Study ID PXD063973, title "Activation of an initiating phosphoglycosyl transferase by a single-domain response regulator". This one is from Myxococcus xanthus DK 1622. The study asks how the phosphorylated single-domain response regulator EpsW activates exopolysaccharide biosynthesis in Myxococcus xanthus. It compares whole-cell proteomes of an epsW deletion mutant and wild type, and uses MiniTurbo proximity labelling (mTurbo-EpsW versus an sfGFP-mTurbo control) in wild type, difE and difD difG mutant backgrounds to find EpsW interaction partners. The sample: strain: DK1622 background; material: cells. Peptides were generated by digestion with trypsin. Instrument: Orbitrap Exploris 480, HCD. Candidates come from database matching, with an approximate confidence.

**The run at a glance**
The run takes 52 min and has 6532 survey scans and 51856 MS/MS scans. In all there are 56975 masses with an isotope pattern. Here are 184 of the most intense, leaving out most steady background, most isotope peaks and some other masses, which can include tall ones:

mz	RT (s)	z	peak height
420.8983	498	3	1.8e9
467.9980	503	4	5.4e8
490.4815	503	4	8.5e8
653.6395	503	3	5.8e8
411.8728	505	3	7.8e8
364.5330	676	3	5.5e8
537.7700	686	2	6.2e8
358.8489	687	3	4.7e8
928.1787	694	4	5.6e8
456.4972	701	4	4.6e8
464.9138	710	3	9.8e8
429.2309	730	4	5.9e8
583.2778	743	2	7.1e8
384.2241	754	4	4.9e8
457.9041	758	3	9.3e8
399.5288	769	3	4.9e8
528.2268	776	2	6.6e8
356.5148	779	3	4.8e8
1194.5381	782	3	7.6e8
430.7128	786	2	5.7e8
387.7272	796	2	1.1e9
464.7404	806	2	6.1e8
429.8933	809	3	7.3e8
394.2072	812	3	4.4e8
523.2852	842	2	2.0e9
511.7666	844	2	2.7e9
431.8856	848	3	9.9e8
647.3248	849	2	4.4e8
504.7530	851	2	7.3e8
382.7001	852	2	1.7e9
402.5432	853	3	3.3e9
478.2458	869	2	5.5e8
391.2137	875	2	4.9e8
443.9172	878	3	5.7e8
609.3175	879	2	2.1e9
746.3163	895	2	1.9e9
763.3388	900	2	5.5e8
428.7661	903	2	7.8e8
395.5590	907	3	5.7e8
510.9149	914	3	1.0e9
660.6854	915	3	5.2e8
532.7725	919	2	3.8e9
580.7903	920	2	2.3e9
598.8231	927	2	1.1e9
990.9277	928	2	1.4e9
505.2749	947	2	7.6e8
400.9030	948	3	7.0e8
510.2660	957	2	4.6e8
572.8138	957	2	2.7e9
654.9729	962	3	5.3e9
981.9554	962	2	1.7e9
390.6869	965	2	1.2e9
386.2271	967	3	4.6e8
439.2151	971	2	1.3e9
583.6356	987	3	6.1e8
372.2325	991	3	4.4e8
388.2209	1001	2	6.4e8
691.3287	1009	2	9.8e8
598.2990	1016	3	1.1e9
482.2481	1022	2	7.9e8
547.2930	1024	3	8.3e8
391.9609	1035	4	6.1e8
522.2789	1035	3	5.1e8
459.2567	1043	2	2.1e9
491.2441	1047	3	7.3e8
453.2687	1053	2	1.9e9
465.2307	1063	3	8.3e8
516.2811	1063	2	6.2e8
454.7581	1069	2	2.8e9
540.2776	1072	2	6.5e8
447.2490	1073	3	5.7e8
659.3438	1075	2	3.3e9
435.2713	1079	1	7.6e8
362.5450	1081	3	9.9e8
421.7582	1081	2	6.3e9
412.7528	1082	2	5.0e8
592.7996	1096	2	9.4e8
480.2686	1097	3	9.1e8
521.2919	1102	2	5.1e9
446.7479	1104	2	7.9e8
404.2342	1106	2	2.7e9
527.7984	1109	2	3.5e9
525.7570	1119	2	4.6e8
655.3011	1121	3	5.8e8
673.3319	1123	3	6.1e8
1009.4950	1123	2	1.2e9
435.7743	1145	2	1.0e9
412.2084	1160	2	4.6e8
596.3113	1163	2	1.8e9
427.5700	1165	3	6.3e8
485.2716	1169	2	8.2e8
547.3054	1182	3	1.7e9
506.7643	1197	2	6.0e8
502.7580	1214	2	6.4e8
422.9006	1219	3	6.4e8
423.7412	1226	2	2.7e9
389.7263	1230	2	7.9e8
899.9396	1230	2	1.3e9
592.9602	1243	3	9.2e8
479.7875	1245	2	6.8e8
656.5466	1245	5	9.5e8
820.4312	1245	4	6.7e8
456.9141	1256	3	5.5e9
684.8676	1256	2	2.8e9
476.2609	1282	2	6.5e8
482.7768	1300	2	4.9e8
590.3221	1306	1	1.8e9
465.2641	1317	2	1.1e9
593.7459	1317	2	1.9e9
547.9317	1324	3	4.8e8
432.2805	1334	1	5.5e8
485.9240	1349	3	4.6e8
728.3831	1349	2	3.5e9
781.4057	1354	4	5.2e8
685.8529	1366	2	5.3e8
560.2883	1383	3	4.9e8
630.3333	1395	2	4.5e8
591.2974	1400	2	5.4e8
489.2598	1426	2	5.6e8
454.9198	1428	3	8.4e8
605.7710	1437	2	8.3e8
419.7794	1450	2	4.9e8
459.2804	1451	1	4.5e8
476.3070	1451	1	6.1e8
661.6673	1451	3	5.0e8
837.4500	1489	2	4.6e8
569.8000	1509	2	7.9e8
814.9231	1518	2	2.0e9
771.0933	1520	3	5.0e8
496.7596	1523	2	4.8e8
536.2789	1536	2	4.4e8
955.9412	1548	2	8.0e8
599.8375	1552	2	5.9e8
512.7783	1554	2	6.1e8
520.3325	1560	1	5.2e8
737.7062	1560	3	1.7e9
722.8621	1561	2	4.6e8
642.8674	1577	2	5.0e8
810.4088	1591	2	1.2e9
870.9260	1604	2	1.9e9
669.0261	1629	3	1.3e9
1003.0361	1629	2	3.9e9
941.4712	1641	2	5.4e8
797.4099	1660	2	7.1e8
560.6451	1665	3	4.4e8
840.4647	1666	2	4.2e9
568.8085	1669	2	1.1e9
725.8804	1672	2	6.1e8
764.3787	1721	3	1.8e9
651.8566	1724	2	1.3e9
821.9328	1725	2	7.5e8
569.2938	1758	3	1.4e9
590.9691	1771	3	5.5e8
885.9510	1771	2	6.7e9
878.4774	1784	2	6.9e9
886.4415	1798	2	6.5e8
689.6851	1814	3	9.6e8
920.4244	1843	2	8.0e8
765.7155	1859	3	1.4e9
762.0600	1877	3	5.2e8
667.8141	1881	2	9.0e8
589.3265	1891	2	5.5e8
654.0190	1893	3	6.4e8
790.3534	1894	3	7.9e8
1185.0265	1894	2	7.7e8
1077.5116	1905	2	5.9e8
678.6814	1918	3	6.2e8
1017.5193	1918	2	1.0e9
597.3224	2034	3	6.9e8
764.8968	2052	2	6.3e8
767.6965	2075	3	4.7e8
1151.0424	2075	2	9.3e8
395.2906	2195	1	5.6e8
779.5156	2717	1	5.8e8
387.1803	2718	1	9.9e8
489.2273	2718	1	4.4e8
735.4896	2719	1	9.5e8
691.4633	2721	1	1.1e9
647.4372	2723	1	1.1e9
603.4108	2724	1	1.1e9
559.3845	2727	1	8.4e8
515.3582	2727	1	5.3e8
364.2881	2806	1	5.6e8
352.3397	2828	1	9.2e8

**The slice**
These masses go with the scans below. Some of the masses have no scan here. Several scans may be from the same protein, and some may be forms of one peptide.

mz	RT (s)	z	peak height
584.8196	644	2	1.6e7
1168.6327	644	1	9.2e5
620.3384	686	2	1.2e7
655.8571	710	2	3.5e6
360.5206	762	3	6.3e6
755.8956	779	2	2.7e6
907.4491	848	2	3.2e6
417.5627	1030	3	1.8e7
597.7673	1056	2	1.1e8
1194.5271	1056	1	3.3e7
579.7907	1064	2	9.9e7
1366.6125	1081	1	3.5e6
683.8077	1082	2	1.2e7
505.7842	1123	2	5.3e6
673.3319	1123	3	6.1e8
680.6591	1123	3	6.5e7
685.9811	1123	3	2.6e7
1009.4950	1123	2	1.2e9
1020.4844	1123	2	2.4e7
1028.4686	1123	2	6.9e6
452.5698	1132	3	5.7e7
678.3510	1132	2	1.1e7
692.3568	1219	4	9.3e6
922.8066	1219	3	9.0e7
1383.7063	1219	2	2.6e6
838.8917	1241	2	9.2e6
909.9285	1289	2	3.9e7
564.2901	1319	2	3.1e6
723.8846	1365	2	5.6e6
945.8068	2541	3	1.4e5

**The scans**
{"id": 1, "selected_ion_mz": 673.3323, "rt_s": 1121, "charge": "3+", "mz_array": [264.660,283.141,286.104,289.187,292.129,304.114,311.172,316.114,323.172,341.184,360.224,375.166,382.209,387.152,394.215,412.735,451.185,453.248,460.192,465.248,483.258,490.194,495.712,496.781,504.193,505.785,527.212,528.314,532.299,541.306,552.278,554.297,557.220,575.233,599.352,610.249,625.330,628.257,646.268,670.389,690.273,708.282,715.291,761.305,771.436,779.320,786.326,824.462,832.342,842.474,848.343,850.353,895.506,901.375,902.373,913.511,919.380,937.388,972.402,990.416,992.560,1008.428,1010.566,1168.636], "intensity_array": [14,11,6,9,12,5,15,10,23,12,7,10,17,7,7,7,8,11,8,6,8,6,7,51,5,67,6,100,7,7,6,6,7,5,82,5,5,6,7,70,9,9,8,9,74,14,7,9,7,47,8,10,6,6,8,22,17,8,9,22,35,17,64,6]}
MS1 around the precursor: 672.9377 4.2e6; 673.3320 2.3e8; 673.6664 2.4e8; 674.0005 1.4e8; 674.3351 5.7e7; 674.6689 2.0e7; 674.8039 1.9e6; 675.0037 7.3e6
Proposed sequence: GFSTDEAAASAPAATAAPAAAAK (prob. 0.99)
Peak labels: y3+ (289.187) | y4+ (360.224) | y6+ (528.314) | y6++ (264.660) | y7+ (599.352) | y8+ (670.389) | y9+ (771.436) | y10+ (842.474) | y11+ (913.511) | y12+ (1010.566) | y12++ (505.785) | y13++ (541.306) | y14+ (1168.636) | b3+ (292.129) | b7+ (708.282) | b8+ (779.320) | b9+ (850.353) | b10+ (937.388) | b11+ (1008.428) | y10-H2O+ (824.462) | y10-H2O++ (412.735) | y11-H2O+ (895.506) | y12-H2O+ (992.560) | y12-H2O++ (496.781) | y13-H2O++ (532.299) | b4-H2O+ (375.166) | b5-H2O+ (490.194) | b7-H2O+ (690.273) | b8-H2O+ (761.305) | b9-H2O+ (832.342) | b10-H2O+ (919.380) | b11-H2O+ (990.416) | internal STD-H2O (286.104) | internal STD (304.114) | internal APAA (311.172) | internal DEA (316.114) | internal PAAT (341.184) | internal PAAAA (382.209) | internal DEAA (387.152) | internal FSTD (451.185) | internal PAATAA (483.258)

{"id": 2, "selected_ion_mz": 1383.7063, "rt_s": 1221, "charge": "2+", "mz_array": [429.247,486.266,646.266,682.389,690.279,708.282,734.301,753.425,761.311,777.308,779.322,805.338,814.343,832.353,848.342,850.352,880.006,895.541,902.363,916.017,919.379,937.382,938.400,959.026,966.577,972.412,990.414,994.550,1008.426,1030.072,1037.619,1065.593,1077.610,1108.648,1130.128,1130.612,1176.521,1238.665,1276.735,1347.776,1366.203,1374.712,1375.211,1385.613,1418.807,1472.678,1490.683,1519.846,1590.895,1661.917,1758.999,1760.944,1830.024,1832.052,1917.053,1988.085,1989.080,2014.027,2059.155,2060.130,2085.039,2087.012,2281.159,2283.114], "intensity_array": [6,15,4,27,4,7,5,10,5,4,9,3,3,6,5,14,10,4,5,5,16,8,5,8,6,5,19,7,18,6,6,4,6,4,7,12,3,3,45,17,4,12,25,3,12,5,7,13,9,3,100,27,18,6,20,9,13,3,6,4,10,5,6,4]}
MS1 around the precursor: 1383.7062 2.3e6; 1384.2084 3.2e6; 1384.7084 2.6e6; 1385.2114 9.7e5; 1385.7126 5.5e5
Against scan 1, this peptide measures about 748.42 Da heavier. Shared peaks include that scan's b7+, b8+, b9+, b10+ and b11+. Shifted by that mass: scan 1's y3+ to 1037.619 (y12+ here), y4+ to 1108.648 (y13+ here), y6+ to 1276.735 (y15+ here), y7+ to 1347.776 (y16+ here), y8+ to 1418.807 (y17+ here).
Proposed sequence: GFSTDEAAASAPAATAAPAAAAK(me)APVGPGGAK (prob. 0.90)
Peak labels: y5+ (429.247) | y6+ (486.266) | y8+ (682.389) | y9+ (753.425) | y10+ (895.541) | y11+ (966.577) | y12+ (1037.619) | y13+ (1108.648) | y15+ (1276.735) | y16+ (1347.776) | y17+ (1418.807) | y18+ (1519.846) | y19+ (1590.895) | y20+ (1661.917) | y21+ (1758.999) | y21++ (880.006) | y22+ (1830.024) | y23+ (1917.053) | y23++ (959.026) | y24+ (1988.085) | y24++ (994.550) | y25+ (2059.155) | y25++ (1030.072) | y26++ (1065.593) | y27++ (1130.128) | b7+ (708.282) | b8+ (779.322) | b9+ (850.352) | b10+ (937.382) | b11+ (1008.426) | b13+ (1176.521) | b17+ (1490.683) | b23+ (2014.027) | b24+ (2085.039) | b26+ (2281.159) | b7-H2O+ (690.279) | b8-H2O+ (761.311) | b9-H2O+ (832.353) | b10-H2O+ (919.379) | b11-H2O+ (990.414) | b17-H2O+ (1472.678) | prec-H2O++ (1374.712) | prec-NH3++ (1375.211) | y24+ isotope (1989.080)

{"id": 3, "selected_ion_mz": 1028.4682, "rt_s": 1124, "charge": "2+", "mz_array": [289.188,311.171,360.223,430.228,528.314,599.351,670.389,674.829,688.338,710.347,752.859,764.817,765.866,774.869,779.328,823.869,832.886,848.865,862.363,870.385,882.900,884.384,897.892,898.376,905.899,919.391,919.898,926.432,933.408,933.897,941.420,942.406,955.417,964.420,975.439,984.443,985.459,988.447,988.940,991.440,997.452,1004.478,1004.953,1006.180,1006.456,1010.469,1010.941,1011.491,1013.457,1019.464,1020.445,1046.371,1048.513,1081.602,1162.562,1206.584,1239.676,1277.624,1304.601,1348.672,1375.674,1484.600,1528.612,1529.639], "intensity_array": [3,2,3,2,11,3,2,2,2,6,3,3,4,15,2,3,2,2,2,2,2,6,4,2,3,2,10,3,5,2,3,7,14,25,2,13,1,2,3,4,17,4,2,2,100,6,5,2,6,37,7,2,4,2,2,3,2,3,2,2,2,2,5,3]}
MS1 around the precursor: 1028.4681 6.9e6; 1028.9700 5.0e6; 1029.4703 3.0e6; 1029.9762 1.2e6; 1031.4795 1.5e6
Proposed sequence: no reliable match

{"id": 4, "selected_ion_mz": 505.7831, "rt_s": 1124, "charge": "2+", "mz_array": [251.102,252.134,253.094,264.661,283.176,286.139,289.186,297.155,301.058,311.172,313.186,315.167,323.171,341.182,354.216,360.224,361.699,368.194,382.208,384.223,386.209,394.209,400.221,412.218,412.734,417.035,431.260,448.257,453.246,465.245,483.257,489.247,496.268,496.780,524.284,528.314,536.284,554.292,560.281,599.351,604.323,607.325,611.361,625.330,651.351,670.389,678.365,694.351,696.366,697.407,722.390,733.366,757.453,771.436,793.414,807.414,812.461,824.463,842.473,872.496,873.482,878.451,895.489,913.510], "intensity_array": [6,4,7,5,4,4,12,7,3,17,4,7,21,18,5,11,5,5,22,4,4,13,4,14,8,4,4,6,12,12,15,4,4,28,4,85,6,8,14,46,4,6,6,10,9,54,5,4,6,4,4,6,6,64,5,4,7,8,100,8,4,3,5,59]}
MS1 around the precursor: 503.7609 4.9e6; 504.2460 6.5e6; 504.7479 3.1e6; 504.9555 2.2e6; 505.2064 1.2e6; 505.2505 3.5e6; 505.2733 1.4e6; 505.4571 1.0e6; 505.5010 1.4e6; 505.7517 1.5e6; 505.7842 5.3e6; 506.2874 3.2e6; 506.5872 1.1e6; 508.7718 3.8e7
Against scan 1, this peptide measures about 1007.42 Da lighter. The two peak together, so the shorter may have broken off the longer in the ion source. Shared peaks include that scan's y4+, y6+, y6++, y7+, y8+, y9+, y10+ and y11+.
Proposed sequence: PAATAAPAAAAK (prob. 0.99)
Peak labels: y3+ (289.186) | y4+ (360.224) | y5+ (431.260) | y6+ (528.314) | y6++ (264.661) | y7+ (599.351) | y8+ (670.389) | y9+ (771.436) | y10+ (842.473) | y11+ (913.510) | b4+ (341.182) | b5+ (412.218) | b6+ (483.257) | b8+ (651.351) | b9+ (722.390) | b10+ (793.414) | y10-H2O+ (824.463) | y10-H2O++ (412.734) | y11-H2O++ (448.257) | b4-H2O+ (323.171) | b5-H2O+ (394.209) | b6-H2O+ (465.245) | a4+ (313.186) | a5+ (384.223) | prec-H2O++ (496.780) | internal AAPA (311.172) | internal AATA (315.167) | internal PAAAA (382.208)

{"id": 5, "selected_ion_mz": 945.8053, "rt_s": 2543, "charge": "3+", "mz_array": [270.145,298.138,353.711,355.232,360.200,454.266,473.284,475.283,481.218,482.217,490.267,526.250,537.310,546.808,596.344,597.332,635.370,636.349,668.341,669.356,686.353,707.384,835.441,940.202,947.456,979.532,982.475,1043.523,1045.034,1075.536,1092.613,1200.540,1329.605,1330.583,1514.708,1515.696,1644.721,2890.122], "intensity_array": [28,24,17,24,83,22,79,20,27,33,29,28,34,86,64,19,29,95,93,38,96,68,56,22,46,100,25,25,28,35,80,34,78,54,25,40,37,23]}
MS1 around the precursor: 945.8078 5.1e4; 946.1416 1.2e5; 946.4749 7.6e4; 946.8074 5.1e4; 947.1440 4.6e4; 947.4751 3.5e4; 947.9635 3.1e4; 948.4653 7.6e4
Proposed sequence: TPALATMPPVLVESVEW(diox)M(ox)QAYLNAR (prob. 0.90)
Peak labels: y3+ (360.200) | y4+ (473.284) | y5+ (636.349) | y6+ (707.384) | y7+ (835.441) | y8+ (982.475) | y9+ (1200.540) | y10+ (1329.605) | y12+ (1515.696) | y13+ (1644.721) | y18++ (1075.536) | b3+ (270.145) | b5+ (454.266) | b7+ (686.353) | b10+ (979.532) | b11+ (1092.613) | b6-H2O+ (537.310) | b7-H2O+ (668.341)

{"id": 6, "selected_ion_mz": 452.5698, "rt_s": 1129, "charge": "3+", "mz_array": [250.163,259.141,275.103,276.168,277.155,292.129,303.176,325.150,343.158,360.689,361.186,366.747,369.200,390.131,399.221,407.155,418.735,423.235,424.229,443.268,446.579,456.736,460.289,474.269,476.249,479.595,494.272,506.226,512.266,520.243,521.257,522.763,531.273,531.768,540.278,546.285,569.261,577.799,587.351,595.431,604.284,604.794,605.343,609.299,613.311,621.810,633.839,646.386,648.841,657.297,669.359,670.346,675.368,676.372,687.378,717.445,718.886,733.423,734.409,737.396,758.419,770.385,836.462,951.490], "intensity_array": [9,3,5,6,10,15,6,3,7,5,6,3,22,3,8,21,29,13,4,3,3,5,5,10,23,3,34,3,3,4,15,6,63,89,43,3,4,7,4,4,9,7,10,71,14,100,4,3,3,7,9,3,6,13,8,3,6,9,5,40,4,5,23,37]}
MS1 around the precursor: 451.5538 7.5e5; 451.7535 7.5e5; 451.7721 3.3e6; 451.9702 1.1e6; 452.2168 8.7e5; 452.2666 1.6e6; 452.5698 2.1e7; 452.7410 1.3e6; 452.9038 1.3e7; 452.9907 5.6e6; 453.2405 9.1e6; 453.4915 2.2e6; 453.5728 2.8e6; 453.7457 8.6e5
Proposed sequence: LYQDVKDAFTR (prob. 0.99)
Peak labels: y2+ (276.168) | y3+ (423.235) | y4+ (494.272) | y5+ (609.299) | y6+ (737.396) | y6++ (369.200) | y7+ (836.462) | y7++ (418.735) | y8+ (951.490) | y8++ (476.249) | y9++ (540.278) | y10++ (621.810) | b2+ (277.155) | b4+ (520.243) | y6-NH3++ (360.689) | y9-H2O++ (531.273) | b9-H2O++ (531.768) | internal YQ (292.129) | internal YQD (407.155) | internal YQDV (506.226)

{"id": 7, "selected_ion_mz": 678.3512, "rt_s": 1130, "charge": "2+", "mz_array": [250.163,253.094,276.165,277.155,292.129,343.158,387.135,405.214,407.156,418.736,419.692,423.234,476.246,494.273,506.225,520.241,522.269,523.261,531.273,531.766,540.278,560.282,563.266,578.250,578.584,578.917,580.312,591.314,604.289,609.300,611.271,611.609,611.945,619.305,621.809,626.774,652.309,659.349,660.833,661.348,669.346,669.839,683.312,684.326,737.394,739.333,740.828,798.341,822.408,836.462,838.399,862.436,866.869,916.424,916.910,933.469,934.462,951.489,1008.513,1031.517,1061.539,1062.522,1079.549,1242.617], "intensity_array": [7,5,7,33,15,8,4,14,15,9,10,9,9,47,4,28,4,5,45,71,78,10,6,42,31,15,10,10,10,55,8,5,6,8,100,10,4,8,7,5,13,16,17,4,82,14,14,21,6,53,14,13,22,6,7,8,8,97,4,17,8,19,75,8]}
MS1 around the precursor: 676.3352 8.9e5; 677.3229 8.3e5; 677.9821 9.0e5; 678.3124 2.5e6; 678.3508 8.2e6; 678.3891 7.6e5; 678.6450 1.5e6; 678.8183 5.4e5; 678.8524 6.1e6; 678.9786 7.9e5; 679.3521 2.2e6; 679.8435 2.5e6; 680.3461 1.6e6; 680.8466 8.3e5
Same neutral mass as scan 6, at another charge and at about the same time. The peaks in common include scan 6's y5+, y6+, y7+, y7++, y8+, y8++, y9++ and y10++.
Proposed sequence: LYQDVKDAFTR (prob. 0.99)
Peak labels: y2+ (276.165) | y3+ (423.234) | y4+ (494.273) | y5+ (609.300) | y6+ (737.394) | y7+ (836.462) | y7++ (418.736) | y8+ (951.489) | y8++ (476.246) | y9+ (1079.549) | y9++ (540.278) | y10+ (1242.617) | y10++ (621.809) | b2+ (277.155) | b3+ (405.214) | b4+ (520.241) | b5+ (619.305) | b7+ (862.436) | b8+ (933.469) | y8-NH3+ (934.462) | y9-H2O+ (1061.539) | y9-H2O++ (531.273) | b9-H2O+ (1062.522) | b9-H2O++ (531.766) | a5+ (591.314) | prec-H2O++ (669.346) | prec-NH3++ (669.839) | internal YQ (292.129) | internal YQD (407.156) | internal YQDV (506.225)

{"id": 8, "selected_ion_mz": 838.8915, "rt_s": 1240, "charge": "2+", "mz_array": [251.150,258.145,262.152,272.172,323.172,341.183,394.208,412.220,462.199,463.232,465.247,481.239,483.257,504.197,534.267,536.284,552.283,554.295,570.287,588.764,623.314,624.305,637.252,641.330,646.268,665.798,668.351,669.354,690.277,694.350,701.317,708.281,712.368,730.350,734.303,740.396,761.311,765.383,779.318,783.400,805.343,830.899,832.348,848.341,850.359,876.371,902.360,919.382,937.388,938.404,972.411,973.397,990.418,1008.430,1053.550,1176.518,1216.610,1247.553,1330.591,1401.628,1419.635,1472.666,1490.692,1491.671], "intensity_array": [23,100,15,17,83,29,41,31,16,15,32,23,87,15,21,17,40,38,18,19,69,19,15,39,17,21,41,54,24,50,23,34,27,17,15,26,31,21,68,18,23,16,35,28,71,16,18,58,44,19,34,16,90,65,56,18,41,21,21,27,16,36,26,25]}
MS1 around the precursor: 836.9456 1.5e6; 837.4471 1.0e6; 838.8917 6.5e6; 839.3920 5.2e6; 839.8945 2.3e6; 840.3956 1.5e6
Relative to scan 1, the neutral mass is about 341.21 Da lighter. Recurring here: scan 1's b7+, b8+, b9+, b10+ and b11+. Moved by the same mass: that scan's y7+ to 258.145 (y3+ here), y12+ to 669.354 (y8+ here).
Proposed sequence: GFSTDEAAASAPAATAAPA (prob. 0.99)
Peak labels: y3+ (258.145) | y8+ (669.354) | y9+ (740.396) | y17+ (1472.666) | b6+ (637.252) | b7+ (708.281) | b8+ (779.318) | b9+ (850.359) | b10+ (937.388) | b11+ (1008.430) | b13+ (1176.518) | b14+ (1247.553) | b16+ (1419.635) | b17+ (1490.692) | y5-H2O+ (412.220) | y6-H2O+ (483.257) | y7-H2O+ (554.295) | b7-H2O+ (690.277) | b8-H2O+ (761.311) | b9-H2O+ (832.348) | b10-H2O+ (919.382) | b11-H2O+ (990.418) | b15-H2O+ (1330.591) | b16-H2O+ (1401.628) | internal PAAT (341.183)

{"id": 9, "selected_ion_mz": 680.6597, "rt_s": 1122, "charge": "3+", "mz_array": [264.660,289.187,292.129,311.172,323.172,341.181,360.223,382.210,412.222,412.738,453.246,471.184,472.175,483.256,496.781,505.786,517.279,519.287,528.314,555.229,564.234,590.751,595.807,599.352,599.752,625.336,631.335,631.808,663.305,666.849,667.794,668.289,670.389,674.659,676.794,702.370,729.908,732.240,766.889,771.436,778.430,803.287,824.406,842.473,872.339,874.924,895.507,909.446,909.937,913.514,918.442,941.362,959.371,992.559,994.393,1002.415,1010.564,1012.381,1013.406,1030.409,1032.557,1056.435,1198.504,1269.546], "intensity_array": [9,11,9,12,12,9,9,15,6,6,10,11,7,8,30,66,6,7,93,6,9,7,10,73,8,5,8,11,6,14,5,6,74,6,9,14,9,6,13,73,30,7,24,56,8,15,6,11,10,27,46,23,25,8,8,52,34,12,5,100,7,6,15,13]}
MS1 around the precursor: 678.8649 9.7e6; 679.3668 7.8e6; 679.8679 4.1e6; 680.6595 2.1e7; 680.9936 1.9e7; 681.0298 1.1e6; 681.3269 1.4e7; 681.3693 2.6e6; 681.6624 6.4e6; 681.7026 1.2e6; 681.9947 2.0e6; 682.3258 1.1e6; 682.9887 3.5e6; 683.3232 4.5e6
Proposed sequence: unidentified

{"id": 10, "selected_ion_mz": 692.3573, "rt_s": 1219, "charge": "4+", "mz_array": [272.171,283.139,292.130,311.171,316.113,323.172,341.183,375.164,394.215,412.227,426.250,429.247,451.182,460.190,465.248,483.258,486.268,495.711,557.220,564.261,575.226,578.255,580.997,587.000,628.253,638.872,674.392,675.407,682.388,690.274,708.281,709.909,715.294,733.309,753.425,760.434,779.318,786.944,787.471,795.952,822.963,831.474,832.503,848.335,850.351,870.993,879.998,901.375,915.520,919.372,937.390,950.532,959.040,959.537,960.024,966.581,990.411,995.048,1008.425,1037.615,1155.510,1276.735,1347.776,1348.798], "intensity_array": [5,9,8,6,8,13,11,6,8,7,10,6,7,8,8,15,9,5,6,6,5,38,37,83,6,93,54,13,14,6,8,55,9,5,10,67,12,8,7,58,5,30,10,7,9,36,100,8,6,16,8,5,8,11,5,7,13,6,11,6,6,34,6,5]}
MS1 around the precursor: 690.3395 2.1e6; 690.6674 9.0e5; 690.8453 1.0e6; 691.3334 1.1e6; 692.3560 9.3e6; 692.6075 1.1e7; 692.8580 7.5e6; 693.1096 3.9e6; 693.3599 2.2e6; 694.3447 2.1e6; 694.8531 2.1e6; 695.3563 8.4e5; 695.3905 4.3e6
The same neutral mass as scan 2, at another charge and at about the same time. Shared peaks include that scan's y8+, y9+, y11+, y12+, y15+, y16+, y21++ and y23++.
Proposed sequence: GFSTDEAAASAPAATAAPAAAAK(me)APVGPGGAK (prob. 0.85)
Peak labels: y5+ (429.247) | y6+ (486.268) | y8+ (682.388) | y9+ (753.425) | y11+ (966.581) | y12+ (1037.615) | y15+ (1276.735) | y15++ (638.872) | y15+++ (426.250) | y16+ (1347.776) | y16++ (674.392) | y17++ (709.909) | y18++ (760.434) | y19++ (795.952) | y20++ (831.474) | y21++ (879.998) | y21+++ (587.000) | y22++ (915.520) | y23++ (959.040) | b3+ (292.130) | b7+ (708.281) | b8+ (779.318) | b9+ (850.351) | b10+ (937.390) | b11+ (1008.425) | y19-H2O++ (786.944) | y20-NH3++ (822.963) | y21-H2O++ (870.993) | b4-H2O+ (375.164) | b7-H2O+ (690.274) | b10-H2O+ (919.372) | b11-H2O+ (990.411) | internal PGGA (283.139) | internal APAA (311.171) | internal DEA (316.113) | internal PAAT (341.183) | internal FSTD (451.182) | internal PVGPGG (465.248) | internal PAATAA (483.258) | y23++ isotope (959.537)

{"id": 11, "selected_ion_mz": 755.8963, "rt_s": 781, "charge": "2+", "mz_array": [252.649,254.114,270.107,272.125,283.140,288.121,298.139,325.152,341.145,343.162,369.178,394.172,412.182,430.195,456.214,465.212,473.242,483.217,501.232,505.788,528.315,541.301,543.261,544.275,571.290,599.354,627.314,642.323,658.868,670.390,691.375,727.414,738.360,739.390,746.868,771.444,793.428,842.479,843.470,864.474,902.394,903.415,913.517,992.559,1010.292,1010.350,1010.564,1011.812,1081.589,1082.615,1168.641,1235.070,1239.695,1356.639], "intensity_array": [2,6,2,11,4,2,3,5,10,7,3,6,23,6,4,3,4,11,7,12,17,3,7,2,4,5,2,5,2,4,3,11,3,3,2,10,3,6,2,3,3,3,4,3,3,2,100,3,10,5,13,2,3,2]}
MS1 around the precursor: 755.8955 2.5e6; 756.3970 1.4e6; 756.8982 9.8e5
Against scan 4, the neutral mass is about 500.23 Da heavier. Recurring here: that scan's y6+, y7+, y8+, y9+, y10+ and y11+.
Proposed sequence: EAAASAPAATAAPAAAAK (prob. 0.99)
Peak labels: y6+ (528.315) | y7+ (599.354) | y8+ (670.390) | y9+ (771.444) | y10+ (842.479) | y11+ (913.517) | y12+ (1010.564) | y12++ (505.788) | y13+ (1081.589) | y13++ (541.301) | y14+ (1168.641) | y17++ (691.375) | b3+ (272.125) | b4+ (343.162) | b5+ (430.195) | b6+ (501.232) | y12-H2O+ (992.559) | b3-H2O+ (254.114) | b4-H2O+ (325.152) | b5-H2O+ (412.182) | b6-H2O+ (483.217)

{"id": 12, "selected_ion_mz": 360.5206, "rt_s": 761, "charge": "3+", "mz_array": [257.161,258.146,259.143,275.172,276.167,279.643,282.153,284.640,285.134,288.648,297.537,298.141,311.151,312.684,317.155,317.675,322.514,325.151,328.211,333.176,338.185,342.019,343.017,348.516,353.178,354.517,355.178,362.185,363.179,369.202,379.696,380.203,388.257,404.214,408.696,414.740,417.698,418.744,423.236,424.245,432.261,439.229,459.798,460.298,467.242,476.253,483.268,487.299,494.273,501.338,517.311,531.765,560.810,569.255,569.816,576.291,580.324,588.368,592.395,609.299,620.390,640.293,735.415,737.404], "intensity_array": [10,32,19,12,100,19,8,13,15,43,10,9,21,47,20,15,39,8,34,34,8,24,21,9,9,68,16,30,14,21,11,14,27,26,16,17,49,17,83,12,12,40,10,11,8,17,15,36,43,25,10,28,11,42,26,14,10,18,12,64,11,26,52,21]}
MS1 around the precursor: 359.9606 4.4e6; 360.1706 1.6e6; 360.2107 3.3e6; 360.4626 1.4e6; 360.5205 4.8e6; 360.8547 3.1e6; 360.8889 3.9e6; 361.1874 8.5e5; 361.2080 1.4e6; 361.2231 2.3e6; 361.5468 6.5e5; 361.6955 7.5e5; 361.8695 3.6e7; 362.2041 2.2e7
Relative to scan 6, this peptide measures about 276.15 Da lighter. Recurring here: scan 6's y2+, y3+, y4+, y5+, y6+, y6++ and y8++.
Proposed sequence: QDVKDAFTR (prob. 0.99)
Peak labels: y2+ (276.167) | y3+ (423.236) | y4+ (494.273) | y5+ (609.299) | y6+ (737.404) | y6++ (369.202) | y8++ (476.253) | y2-NH3+ (259.143) | y8-H2O++ (467.242) | b3-H2O+ (325.151) | b5-NH3+ (569.255) | b5-H2O++ (284.640) | b5-NH3++ (285.134) | b6-NH3+ (640.293) | prec-H2O+++ (354.517)

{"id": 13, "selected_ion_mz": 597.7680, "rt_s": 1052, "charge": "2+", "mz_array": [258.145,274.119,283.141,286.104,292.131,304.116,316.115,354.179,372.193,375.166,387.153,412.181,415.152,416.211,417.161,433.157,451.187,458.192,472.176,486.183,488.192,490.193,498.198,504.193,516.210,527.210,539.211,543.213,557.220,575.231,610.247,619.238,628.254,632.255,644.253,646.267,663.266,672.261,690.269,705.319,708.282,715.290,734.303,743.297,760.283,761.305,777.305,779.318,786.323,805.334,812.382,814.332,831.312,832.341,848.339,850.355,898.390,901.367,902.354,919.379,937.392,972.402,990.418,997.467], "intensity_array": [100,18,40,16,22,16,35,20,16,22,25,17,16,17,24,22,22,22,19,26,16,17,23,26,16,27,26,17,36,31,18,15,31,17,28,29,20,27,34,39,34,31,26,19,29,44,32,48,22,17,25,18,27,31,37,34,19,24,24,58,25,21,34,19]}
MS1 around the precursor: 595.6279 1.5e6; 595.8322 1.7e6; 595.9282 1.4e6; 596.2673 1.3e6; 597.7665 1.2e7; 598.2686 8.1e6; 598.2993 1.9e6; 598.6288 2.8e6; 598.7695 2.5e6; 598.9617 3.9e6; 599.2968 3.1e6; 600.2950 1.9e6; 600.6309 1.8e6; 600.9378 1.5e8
Relative to scan 8, this peptide measures about 482.25 Da lighter. Recurring here: that scan's b7+, b8+, b9+, b10+ and y3+. Moved by the same mass: that scan's y17+ to 990.418 (y11+ here).
Proposed sequence: GFSTDEAAASAPA (prob. 0.99)
Peak labels: y3+ (258.145) | y5+ (416.211) | y11+ (990.418) | b3+ (292.131) | b7+ (708.282) | b8+ (779.318) | b9+ (850.355) | b10+ (937.392) | b3-H2O+ (274.119) | b4-H2O+ (375.166) | b5-H2O+ (490.193) | b6-H2O+ (619.238) | b7-H2O+ (690.269) | b8-H2O+ (761.305) | b9-H2O+ (832.341) | b10-H2O+ (919.379) | internal DEA (316.115) | internal DEAA (387.153) | internal TDEA (417.161) | internal STDE (433.157)

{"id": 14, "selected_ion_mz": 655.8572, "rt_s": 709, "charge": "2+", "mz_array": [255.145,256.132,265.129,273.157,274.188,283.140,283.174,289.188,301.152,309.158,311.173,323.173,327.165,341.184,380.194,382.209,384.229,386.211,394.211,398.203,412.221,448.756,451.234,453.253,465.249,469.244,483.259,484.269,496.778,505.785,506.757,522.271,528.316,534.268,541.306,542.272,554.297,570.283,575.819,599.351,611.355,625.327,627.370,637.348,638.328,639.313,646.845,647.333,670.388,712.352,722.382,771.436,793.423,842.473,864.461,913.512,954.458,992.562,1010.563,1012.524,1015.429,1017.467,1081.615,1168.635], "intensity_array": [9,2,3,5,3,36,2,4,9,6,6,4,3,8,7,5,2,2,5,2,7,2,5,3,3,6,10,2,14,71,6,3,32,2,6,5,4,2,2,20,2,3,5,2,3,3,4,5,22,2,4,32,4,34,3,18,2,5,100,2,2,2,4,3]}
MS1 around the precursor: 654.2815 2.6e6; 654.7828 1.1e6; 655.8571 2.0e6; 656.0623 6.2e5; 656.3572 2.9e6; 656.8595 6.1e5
Against scan 11, the neutral mass is about 200.08 Da lighter. Recurring here: scan 11's y8+, y9+, y10+, y11+, y12+, y12++, y13++ and y14+. Moved by the same mass: that scan's b6+ to 301.152 (b4+ here).
Proposed sequence: AASAPAATAAPAAAAK (prob. 0.99)
Peak labels: y3+ (289.188) | y6+ (528.316) | y7+ (599.351) | y8+ (670.388) | y9+ (771.436) | y10+ (842.473) | y11+ (913.512) | y12+ (1010.563) | y12++ (505.785) | y13+ (1081.615) | y13++ (541.306) | y14+ (1168.635) | b4+ (301.152) | b5+ (398.203) | b6+ (469.244) | y12-H2O+ (992.562) | y12-H2O++ (496.778) | y14-H2O++ (575.819) | b4-H2O+ (283.140) | b5-H2O+ (380.194) | b6-H2O+ (451.234) | b7-H2O+ (522.271) | a4+ (273.157) | prec-H2O++ (646.845) | internal APAA (311.173) | internal ASAP (327.165) | internal PAAT (341.184) | internal PAAAA (382.209) | internal PAATA (412.221) | internal PAATAA (483.259)

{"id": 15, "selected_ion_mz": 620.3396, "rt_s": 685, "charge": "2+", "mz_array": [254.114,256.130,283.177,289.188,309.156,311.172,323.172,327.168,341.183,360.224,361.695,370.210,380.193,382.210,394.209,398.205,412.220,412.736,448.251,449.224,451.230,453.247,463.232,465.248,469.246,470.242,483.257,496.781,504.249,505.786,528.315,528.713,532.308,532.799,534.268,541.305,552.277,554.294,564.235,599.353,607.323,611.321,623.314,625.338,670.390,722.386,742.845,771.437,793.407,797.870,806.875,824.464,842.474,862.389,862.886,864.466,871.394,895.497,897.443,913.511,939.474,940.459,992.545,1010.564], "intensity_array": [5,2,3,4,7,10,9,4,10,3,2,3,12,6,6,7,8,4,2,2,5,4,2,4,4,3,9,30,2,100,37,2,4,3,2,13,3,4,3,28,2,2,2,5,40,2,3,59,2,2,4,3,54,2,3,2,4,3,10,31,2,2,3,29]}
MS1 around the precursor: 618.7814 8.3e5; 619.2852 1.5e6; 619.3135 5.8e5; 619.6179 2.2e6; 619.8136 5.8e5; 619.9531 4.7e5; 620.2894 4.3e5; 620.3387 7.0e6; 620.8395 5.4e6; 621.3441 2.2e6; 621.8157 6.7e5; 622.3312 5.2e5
Against scan 14, the neutral mass is about 71.04 Da lighter. Shared peaks include scan 14's y7+, y8+, y9+, y10+, y11+, y12+, y12++ and y13++. Shifted by that mass: scan 14's b5+ to 327.168 (b4+ here), b6+ to 398.205 (b5+ here).
Proposed sequence: ASAPAATAAPAAAAK (prob. 0.99)
Peak labels: y3+ (289.188) | y4+ (360.224) | y6+ (528.315) | y7+ (599.353) | y8+ (670.390) | y9+ (771.437) | y10+ (842.474) | y11+ (913.511) | y12+ (1010.564) | y12++ (505.786) | y13++ (541.305) | b4+ (327.168) | b5+ (398.205) | b6+ (469.246) | y10-H2O+ (824.464) | y10-H2O++ (412.736) | y11-H2O+ (895.497) | y11-H2O++ (448.251) | y12-H2O++ (496.781) | b4-H2O+ (309.156) | b5-H2O+ (380.193) | b6-H2O+ (451.230) | b7-H2O+ (552.277) | b8-H2O+ (623.314) | a5+ (370.210) | internal SAP (256.130) | internal APAA (311.172) | internal PAAT (341.183) | internal PAAAA (382.210) | internal PAATA (412.220) | internal PAATAA (483.257)

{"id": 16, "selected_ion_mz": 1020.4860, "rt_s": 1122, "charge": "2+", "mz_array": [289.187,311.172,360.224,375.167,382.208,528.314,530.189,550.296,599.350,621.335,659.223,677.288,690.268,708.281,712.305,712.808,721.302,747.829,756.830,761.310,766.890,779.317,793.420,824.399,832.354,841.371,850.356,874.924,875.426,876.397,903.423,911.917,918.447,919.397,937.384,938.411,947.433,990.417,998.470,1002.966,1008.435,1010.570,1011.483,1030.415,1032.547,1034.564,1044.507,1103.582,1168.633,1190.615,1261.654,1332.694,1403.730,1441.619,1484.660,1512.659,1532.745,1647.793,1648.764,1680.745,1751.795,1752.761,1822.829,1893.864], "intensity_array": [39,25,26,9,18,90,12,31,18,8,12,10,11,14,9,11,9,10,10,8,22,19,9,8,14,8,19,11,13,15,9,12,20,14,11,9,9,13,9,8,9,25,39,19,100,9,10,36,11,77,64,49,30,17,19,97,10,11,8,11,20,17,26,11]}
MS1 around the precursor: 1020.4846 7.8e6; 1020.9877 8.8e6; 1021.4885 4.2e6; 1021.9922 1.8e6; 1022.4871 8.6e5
Proposed sequence: no peptide assigned

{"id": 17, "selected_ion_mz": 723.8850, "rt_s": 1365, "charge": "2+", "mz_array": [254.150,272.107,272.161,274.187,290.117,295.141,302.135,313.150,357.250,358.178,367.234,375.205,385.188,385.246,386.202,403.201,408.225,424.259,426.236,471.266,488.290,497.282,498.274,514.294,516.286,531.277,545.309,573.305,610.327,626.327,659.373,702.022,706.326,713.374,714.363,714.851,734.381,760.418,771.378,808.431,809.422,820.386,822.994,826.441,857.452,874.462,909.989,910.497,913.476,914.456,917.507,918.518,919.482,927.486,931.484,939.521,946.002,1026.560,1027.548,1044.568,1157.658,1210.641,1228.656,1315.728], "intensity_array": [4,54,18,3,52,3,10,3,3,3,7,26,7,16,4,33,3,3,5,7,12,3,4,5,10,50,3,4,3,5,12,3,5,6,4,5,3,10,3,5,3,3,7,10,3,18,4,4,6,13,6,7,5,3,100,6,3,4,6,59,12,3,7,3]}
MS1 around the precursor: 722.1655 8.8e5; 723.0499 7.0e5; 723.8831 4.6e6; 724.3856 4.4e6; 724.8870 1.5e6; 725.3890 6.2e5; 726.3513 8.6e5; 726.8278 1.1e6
Proposed sequence: MSALLGNTKPGASLS (prob. 0.99)
Peak labels: y6+ (531.277) | y7+ (659.373) | y8+ (760.418) | y9+ (874.462) | y10+ (931.484) | y11+ (1044.568) | y12+ (1157.658) | y14+ (1315.728) | b3+ (290.117) | b4+ (403.201) | b5+ (516.286) | b6+ (573.305) | y10-H2O+ (913.476) | y10-NH3+ (914.456) | y11-H2O+ (1026.560) | y11-NH3+ (1027.548) | b3-H2O+ (272.107) | b4-H2O+ (385.188) | b5-H2O+ (498.274) | b8-NH3+ (771.378) | a4+ (375.205) | a5+ (488.290) | a6+ (545.309) | internal SAL-H2O (254.150) | internal SAL (272.161) | internal PGAS (313.150) | internal SALL (385.246) | internal LGNT (386.202) | internal PGASL (426.236)

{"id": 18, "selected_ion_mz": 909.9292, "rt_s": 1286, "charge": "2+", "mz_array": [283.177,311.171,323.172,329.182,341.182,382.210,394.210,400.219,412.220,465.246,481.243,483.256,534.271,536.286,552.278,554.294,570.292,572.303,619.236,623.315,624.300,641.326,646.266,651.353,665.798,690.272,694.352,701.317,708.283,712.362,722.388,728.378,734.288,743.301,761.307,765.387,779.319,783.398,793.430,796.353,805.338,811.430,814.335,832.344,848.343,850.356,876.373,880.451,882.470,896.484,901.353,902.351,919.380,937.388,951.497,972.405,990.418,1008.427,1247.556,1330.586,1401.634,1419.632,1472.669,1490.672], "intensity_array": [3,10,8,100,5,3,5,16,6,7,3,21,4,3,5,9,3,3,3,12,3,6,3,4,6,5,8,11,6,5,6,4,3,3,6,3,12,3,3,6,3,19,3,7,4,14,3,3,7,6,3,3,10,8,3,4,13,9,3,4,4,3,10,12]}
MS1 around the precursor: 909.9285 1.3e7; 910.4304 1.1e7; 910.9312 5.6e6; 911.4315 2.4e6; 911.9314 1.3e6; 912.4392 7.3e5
Against scan 8, this peptide measures about 142.08 Da heavier. The peaks in common include that scan's b7+, b8+, b9+, b10+, b11+, b14+, b16+ and b17+. Shifted by that mass: scan 8's y3+ to 400.219 (y5+ here), y8+ to 811.430 (y10+ here), y9+ to 882.470 (y11+ here).
Proposed sequence: GFSTDEAAASAPAATAAPAAA (prob. 0.90)
Peak labels: y4+ (329.182) | y5+ (400.219) | y7+ (572.303) | y10+ (811.430) | y11+ (882.470) | b7+ (708.283) | b8+ (779.319) | b9+ (850.356) | b10+ (937.388) | b11+ (1008.427) | b14+ (1247.556) | b16+ (1419.632) | b17+ (1490.672) | y4-H2O+ (311.171) | y7-H2O+ (554.294) | y12-H2O+ (951.497) | b6-H2O+ (619.236) | b7-H2O+ (690.272) | b8-H2O+ (761.307) | b9-H2O+ (832.344) | b10-H2O+ (919.380) | b11-H2O+ (990.418) | b15-H2O+ (1330.586) | b16-H2O+ (1401.634) | b17-H2O+ (1472.669) | internal PAAT (341.182) | internal PAATA (412.220) | internal PAATAA (483.256)

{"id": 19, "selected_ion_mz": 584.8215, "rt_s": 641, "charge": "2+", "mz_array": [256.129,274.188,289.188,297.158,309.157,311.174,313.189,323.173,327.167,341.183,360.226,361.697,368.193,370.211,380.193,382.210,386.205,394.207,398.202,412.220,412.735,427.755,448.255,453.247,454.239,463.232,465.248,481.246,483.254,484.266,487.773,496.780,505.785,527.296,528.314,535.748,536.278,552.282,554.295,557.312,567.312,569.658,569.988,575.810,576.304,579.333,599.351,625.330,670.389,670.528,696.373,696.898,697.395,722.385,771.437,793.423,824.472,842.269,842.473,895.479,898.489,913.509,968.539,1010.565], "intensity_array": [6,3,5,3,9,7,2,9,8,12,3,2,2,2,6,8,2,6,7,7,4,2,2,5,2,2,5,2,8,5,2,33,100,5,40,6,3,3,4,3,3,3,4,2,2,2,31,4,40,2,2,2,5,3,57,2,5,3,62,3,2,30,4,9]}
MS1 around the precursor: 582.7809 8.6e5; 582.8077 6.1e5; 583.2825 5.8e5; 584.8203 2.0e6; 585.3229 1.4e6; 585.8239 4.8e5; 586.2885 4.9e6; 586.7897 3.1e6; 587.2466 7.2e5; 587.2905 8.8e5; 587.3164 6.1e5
Compared with scan 15, the neutral mass is about 71.04 Da lighter. Recurring here: that scan's y6+, y7+, y8+, y9+, y10+, y11+, y12+ and y12++. Shifted by that mass: that scan's b4+ to 256.129 (b3+ here), b5+ to 327.167 (b4+ here), b6+ to 398.202 (b5+ here).
Proposed sequence: SAPAATAAPAAAAK (prob. 0.99)
Peak labels: y3+ (289.188) | y4+ (360.226) | y6+ (528.314) | y7+ (599.351) | y8+ (670.389) | y9+ (771.437) | y10+ (842.473) | y11+ (913.509) | y12+ (1010.565) | y12++ (505.785) | b3+ (256.129) | b4+ (327.167) | b5+ (398.202) | y10-H2O++ (412.735) | y11-H2O++ (448.255) | y12-H2O++ (496.780) | b4-H2O+ (309.157) | b5-H2O+ (380.193) | b6-H2O+ (481.246) | b7-H2O+ (552.282) | a5+ (370.211) | prec-H2O++ (575.810) | prec-NH3++ (576.304) | internal APAA (311.174) | internal PAAT (341.183) | internal PAAAA (382.210) | internal PAATA (412.220) | internal PAATAA (483.254)

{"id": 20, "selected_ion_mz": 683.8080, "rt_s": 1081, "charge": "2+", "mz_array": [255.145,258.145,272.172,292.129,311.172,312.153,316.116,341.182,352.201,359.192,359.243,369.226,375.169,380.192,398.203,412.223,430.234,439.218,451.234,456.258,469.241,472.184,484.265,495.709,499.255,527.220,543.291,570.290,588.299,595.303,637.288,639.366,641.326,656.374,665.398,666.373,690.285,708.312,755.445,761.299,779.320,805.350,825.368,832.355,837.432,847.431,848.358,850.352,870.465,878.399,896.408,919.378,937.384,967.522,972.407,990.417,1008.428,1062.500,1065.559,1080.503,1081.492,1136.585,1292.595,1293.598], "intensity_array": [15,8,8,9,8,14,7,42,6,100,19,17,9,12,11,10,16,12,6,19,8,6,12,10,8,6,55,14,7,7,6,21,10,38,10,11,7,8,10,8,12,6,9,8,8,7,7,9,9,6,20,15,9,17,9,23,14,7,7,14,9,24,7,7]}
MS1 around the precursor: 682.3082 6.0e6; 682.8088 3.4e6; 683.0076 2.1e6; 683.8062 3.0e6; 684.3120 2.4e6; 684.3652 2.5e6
Compared with scan 13, this peptide measures about 172.08 Da heavier. Shared peaks include that scan's b3+, b8+, b9+ and b10+. Moved by the same mass: scan 13's y3+ to 430.234 (y5+ here), y5+ to 588.299 (y7+ here).
Proposed sequence: GFSTDEAAASAPAAT (prob. 0.90)
Peak labels: y4+ (359.192) | y5+ (430.234) | y7+ (588.299) | b3+ (292.129) | b8+ (779.320) | b9+ (850.352) | b10+ (937.384) | b11+ (1008.428) | y4-H2O+ (341.182) | y5-H2O+ (412.223) | y6-H2O+ (499.255) | y7-H2O+ (570.290) | y8-H2O+ (641.326) | b4-H2O+ (375.169) | b9-H2O+ (832.355) | b10-H2O+ (919.378) | b11-H2O+ (990.417) | internal APAA (311.172) | internal DEA (316.116)

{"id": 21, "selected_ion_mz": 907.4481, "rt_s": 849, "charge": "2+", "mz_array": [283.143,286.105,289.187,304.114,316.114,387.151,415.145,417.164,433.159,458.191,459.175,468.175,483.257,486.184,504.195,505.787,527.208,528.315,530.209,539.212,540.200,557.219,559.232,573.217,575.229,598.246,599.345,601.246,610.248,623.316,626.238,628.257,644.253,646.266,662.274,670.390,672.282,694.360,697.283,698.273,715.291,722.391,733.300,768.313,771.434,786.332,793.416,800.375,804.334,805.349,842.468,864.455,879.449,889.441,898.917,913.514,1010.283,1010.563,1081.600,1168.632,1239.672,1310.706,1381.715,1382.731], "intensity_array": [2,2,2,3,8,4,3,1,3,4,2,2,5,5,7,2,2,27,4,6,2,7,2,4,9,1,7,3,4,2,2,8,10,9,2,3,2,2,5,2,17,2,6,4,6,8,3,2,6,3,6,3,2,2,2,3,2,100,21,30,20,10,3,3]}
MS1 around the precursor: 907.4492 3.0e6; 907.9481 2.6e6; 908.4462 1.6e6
Against scan 1, the neutral mass is about 204.09 Da lighter. Recurring here: that scan's y7+, y8+, y9+, y10+, y11+, y12+, y12++ and y14+. Moved by the same mass: that scan's b7+ to 504.195 (b5+ here), b8+ to 575.229 (b6+ here), b9+ to 646.266 (b7+ here), b10+ to 733.300 (b8+ here), b11+ to 804.334 (b9+ here).
Proposed sequence: STDEAAASAPAATAAPAAAAK (prob. 0.99)
Peak labels: y3+ (289.187) | y6+ (528.315) | y7+ (599.345) | y8+ (670.390) | y9+ (771.434) | y10+ (842.468) | y11+ (913.514) | y12+ (1010.563) | y12++ (505.787) | y13+ (1081.600) | y14+ (1168.632) | y15+ (1239.672) | y16+ (1310.706) | b3+ (304.114) | b4+ (433.159) | b5+ (504.195) | b6+ (575.229) | b7+ (646.266) | b8+ (733.300) | b9+ (804.334) | b3-H2O+ (286.105) | b4-H2O+ (415.145) | b5-H2O+ (486.184) | b6-H2O+ (557.219) | b7-H2O+ (628.257) | b8-H2O+ (715.291) | b9-H2O+ (786.332) | internal DEA (316.114) | internal DEAA (387.151) | internal TDEA (417.164) | internal PAATAA (483.257)

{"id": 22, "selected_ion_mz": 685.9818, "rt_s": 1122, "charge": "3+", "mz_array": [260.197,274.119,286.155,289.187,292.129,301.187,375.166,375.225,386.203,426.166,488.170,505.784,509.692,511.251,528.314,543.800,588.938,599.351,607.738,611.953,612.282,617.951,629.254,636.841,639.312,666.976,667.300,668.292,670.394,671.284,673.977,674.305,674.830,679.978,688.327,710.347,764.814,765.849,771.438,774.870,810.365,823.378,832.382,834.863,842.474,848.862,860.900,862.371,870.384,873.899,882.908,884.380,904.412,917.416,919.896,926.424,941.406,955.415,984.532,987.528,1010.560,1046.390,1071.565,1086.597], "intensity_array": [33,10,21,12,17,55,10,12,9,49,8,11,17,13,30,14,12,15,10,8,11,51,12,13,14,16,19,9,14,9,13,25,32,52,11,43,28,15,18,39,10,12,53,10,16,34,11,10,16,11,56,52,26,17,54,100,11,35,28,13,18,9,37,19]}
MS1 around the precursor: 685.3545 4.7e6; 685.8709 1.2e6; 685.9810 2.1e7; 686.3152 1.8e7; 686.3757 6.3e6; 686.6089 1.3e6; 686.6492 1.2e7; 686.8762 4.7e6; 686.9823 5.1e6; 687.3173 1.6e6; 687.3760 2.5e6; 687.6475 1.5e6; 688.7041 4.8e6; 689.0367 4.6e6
Proposed sequence: unassigned

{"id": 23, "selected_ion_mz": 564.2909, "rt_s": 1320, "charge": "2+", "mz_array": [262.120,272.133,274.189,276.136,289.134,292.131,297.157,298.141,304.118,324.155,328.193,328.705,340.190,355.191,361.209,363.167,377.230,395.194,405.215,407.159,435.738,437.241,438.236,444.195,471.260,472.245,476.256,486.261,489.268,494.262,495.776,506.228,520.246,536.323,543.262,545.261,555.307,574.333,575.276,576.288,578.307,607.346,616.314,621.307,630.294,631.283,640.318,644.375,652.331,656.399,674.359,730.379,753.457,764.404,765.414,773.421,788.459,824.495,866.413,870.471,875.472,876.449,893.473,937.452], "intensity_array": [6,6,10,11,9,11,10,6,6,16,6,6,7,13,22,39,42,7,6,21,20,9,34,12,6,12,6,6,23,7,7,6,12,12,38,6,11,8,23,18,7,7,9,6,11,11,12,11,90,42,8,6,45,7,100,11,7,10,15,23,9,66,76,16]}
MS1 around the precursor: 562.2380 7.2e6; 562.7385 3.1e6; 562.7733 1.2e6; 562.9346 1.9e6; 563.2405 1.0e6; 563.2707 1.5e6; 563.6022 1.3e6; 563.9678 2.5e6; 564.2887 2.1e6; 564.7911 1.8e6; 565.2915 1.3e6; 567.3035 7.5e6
Proposed sequence: SFQLYQDVK (prob. 0.99)
Peak labels: y3+ (361.209) | y4+ (489.268) | y5+ (652.331) | y6+ (765.414) | y7+ (893.473) | b3+ (363.167) | b4+ (476.256) | y4-H2O+ (471.260) | y4-NH3+ (472.245) | y7-H2O+ (875.472) | y7-NH3+ (876.449) | y7-H2O++ (438.236) | b5-H2O+ (621.307) | internal FQ (276.136) | internal YQ (292.131) | internal QLY (405.215) | internal YQD (407.159) | internal YQDV (506.228)

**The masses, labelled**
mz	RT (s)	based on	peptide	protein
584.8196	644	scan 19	SAPAATAAPAAAAK	Uncharacterized protein (Q1D9J9)
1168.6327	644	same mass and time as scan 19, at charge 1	SAPAATAAPAAAAK	Uncharacterized protein (Q1D9J9)
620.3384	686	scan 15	ASAPAATAAPAAAAK	Uncharacterized protein (Q1D9J9)
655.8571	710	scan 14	AASAPAATAAPAAAAK	Uncharacterized protein (Q1D9J9)
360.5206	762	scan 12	QDVKDAFTR	Uncharacterized protein (Q1D9J9)
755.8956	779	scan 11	EAAASAPAATAAPAAAAK	Uncharacterized protein (Q1D9J9)
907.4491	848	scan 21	STDEAAASAPAATAAPAAAAK	Uncharacterized protein (Q1D9J9)
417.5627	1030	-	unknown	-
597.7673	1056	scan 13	GFSTDEAAASAPA	Uncharacterized protein (Q1D9J9)
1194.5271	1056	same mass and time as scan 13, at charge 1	GFSTDEAAASAPA	Uncharacterized protein (Q1D9J9)
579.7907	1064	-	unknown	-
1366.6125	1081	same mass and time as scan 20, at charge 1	GFSTDEAAASAPAAT	Uncharacterized protein (Q1D9J9)
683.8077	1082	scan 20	GFSTDEAAASAPAAT	Uncharacterized protein (Q1D9J9)
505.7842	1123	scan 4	PAATAAPAAAAK	Uncharacterized protein (Q1D9J9)
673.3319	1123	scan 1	GFSTDEAAASAPAATAAPAAAAK	Uncharacterized protein (Q1D9J9)
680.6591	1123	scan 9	unknown	-
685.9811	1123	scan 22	unknown	-
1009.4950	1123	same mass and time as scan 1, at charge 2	GFSTDEAAASAPAATAAPAAAAK	Uncharacterized protein (Q1D9J9)
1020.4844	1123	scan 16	unknown	-
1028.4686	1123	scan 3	unknown	-
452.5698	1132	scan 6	LYQDVKDAFTR	Uncharacterized protein (Q1D9J9)
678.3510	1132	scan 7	LYQDVKDAFTR	Uncharacterized protein (Q1D9J9)
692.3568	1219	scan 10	GFSTDEAAASAPAATAAPAAAAK(me)APVGPGGAK	Uncharacterized protein (Q1D9J9)
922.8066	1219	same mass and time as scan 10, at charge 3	GFSTDEAAASAPAATAAPAAAAK(me)APVGPGGAK	Uncharacterized protein (Q1D9J9)
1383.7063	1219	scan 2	GFSTDEAAASAPAATAAPAAAAK(me)APVGPGGAK	Uncharacterized protein (Q1D9J9)
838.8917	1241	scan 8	GFSTDEAAASAPAATAAPA	Uncharacterized protein (Q1D9J9)
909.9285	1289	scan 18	GFSTDEAAASAPAATAAPAAA	Uncharacterized protein (Q1D9J9)
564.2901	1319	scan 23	SFQLYQDVK	Uncharacterized protein (Q1D9J9)
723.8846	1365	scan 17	MSALLGNTKPGASLS	Uncharacterized protein (Q1D9J9)
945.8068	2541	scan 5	TPALATMPPVLVESVEW(diox)M(ox)QAYLNAR	Uncharacterized protein (Q1D9J9)

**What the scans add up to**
- Scans 1, 2, 4, 5, 6, 7, 8, 10, 11, 12, 13, 14, 15, 17, 18, 19, 20, 21 and 23: 17 peptides of Uncharacterized protein (MXAN_2454, Q1D9J9). These scans cover residues 51-78 and 86-142 of its 193 residues.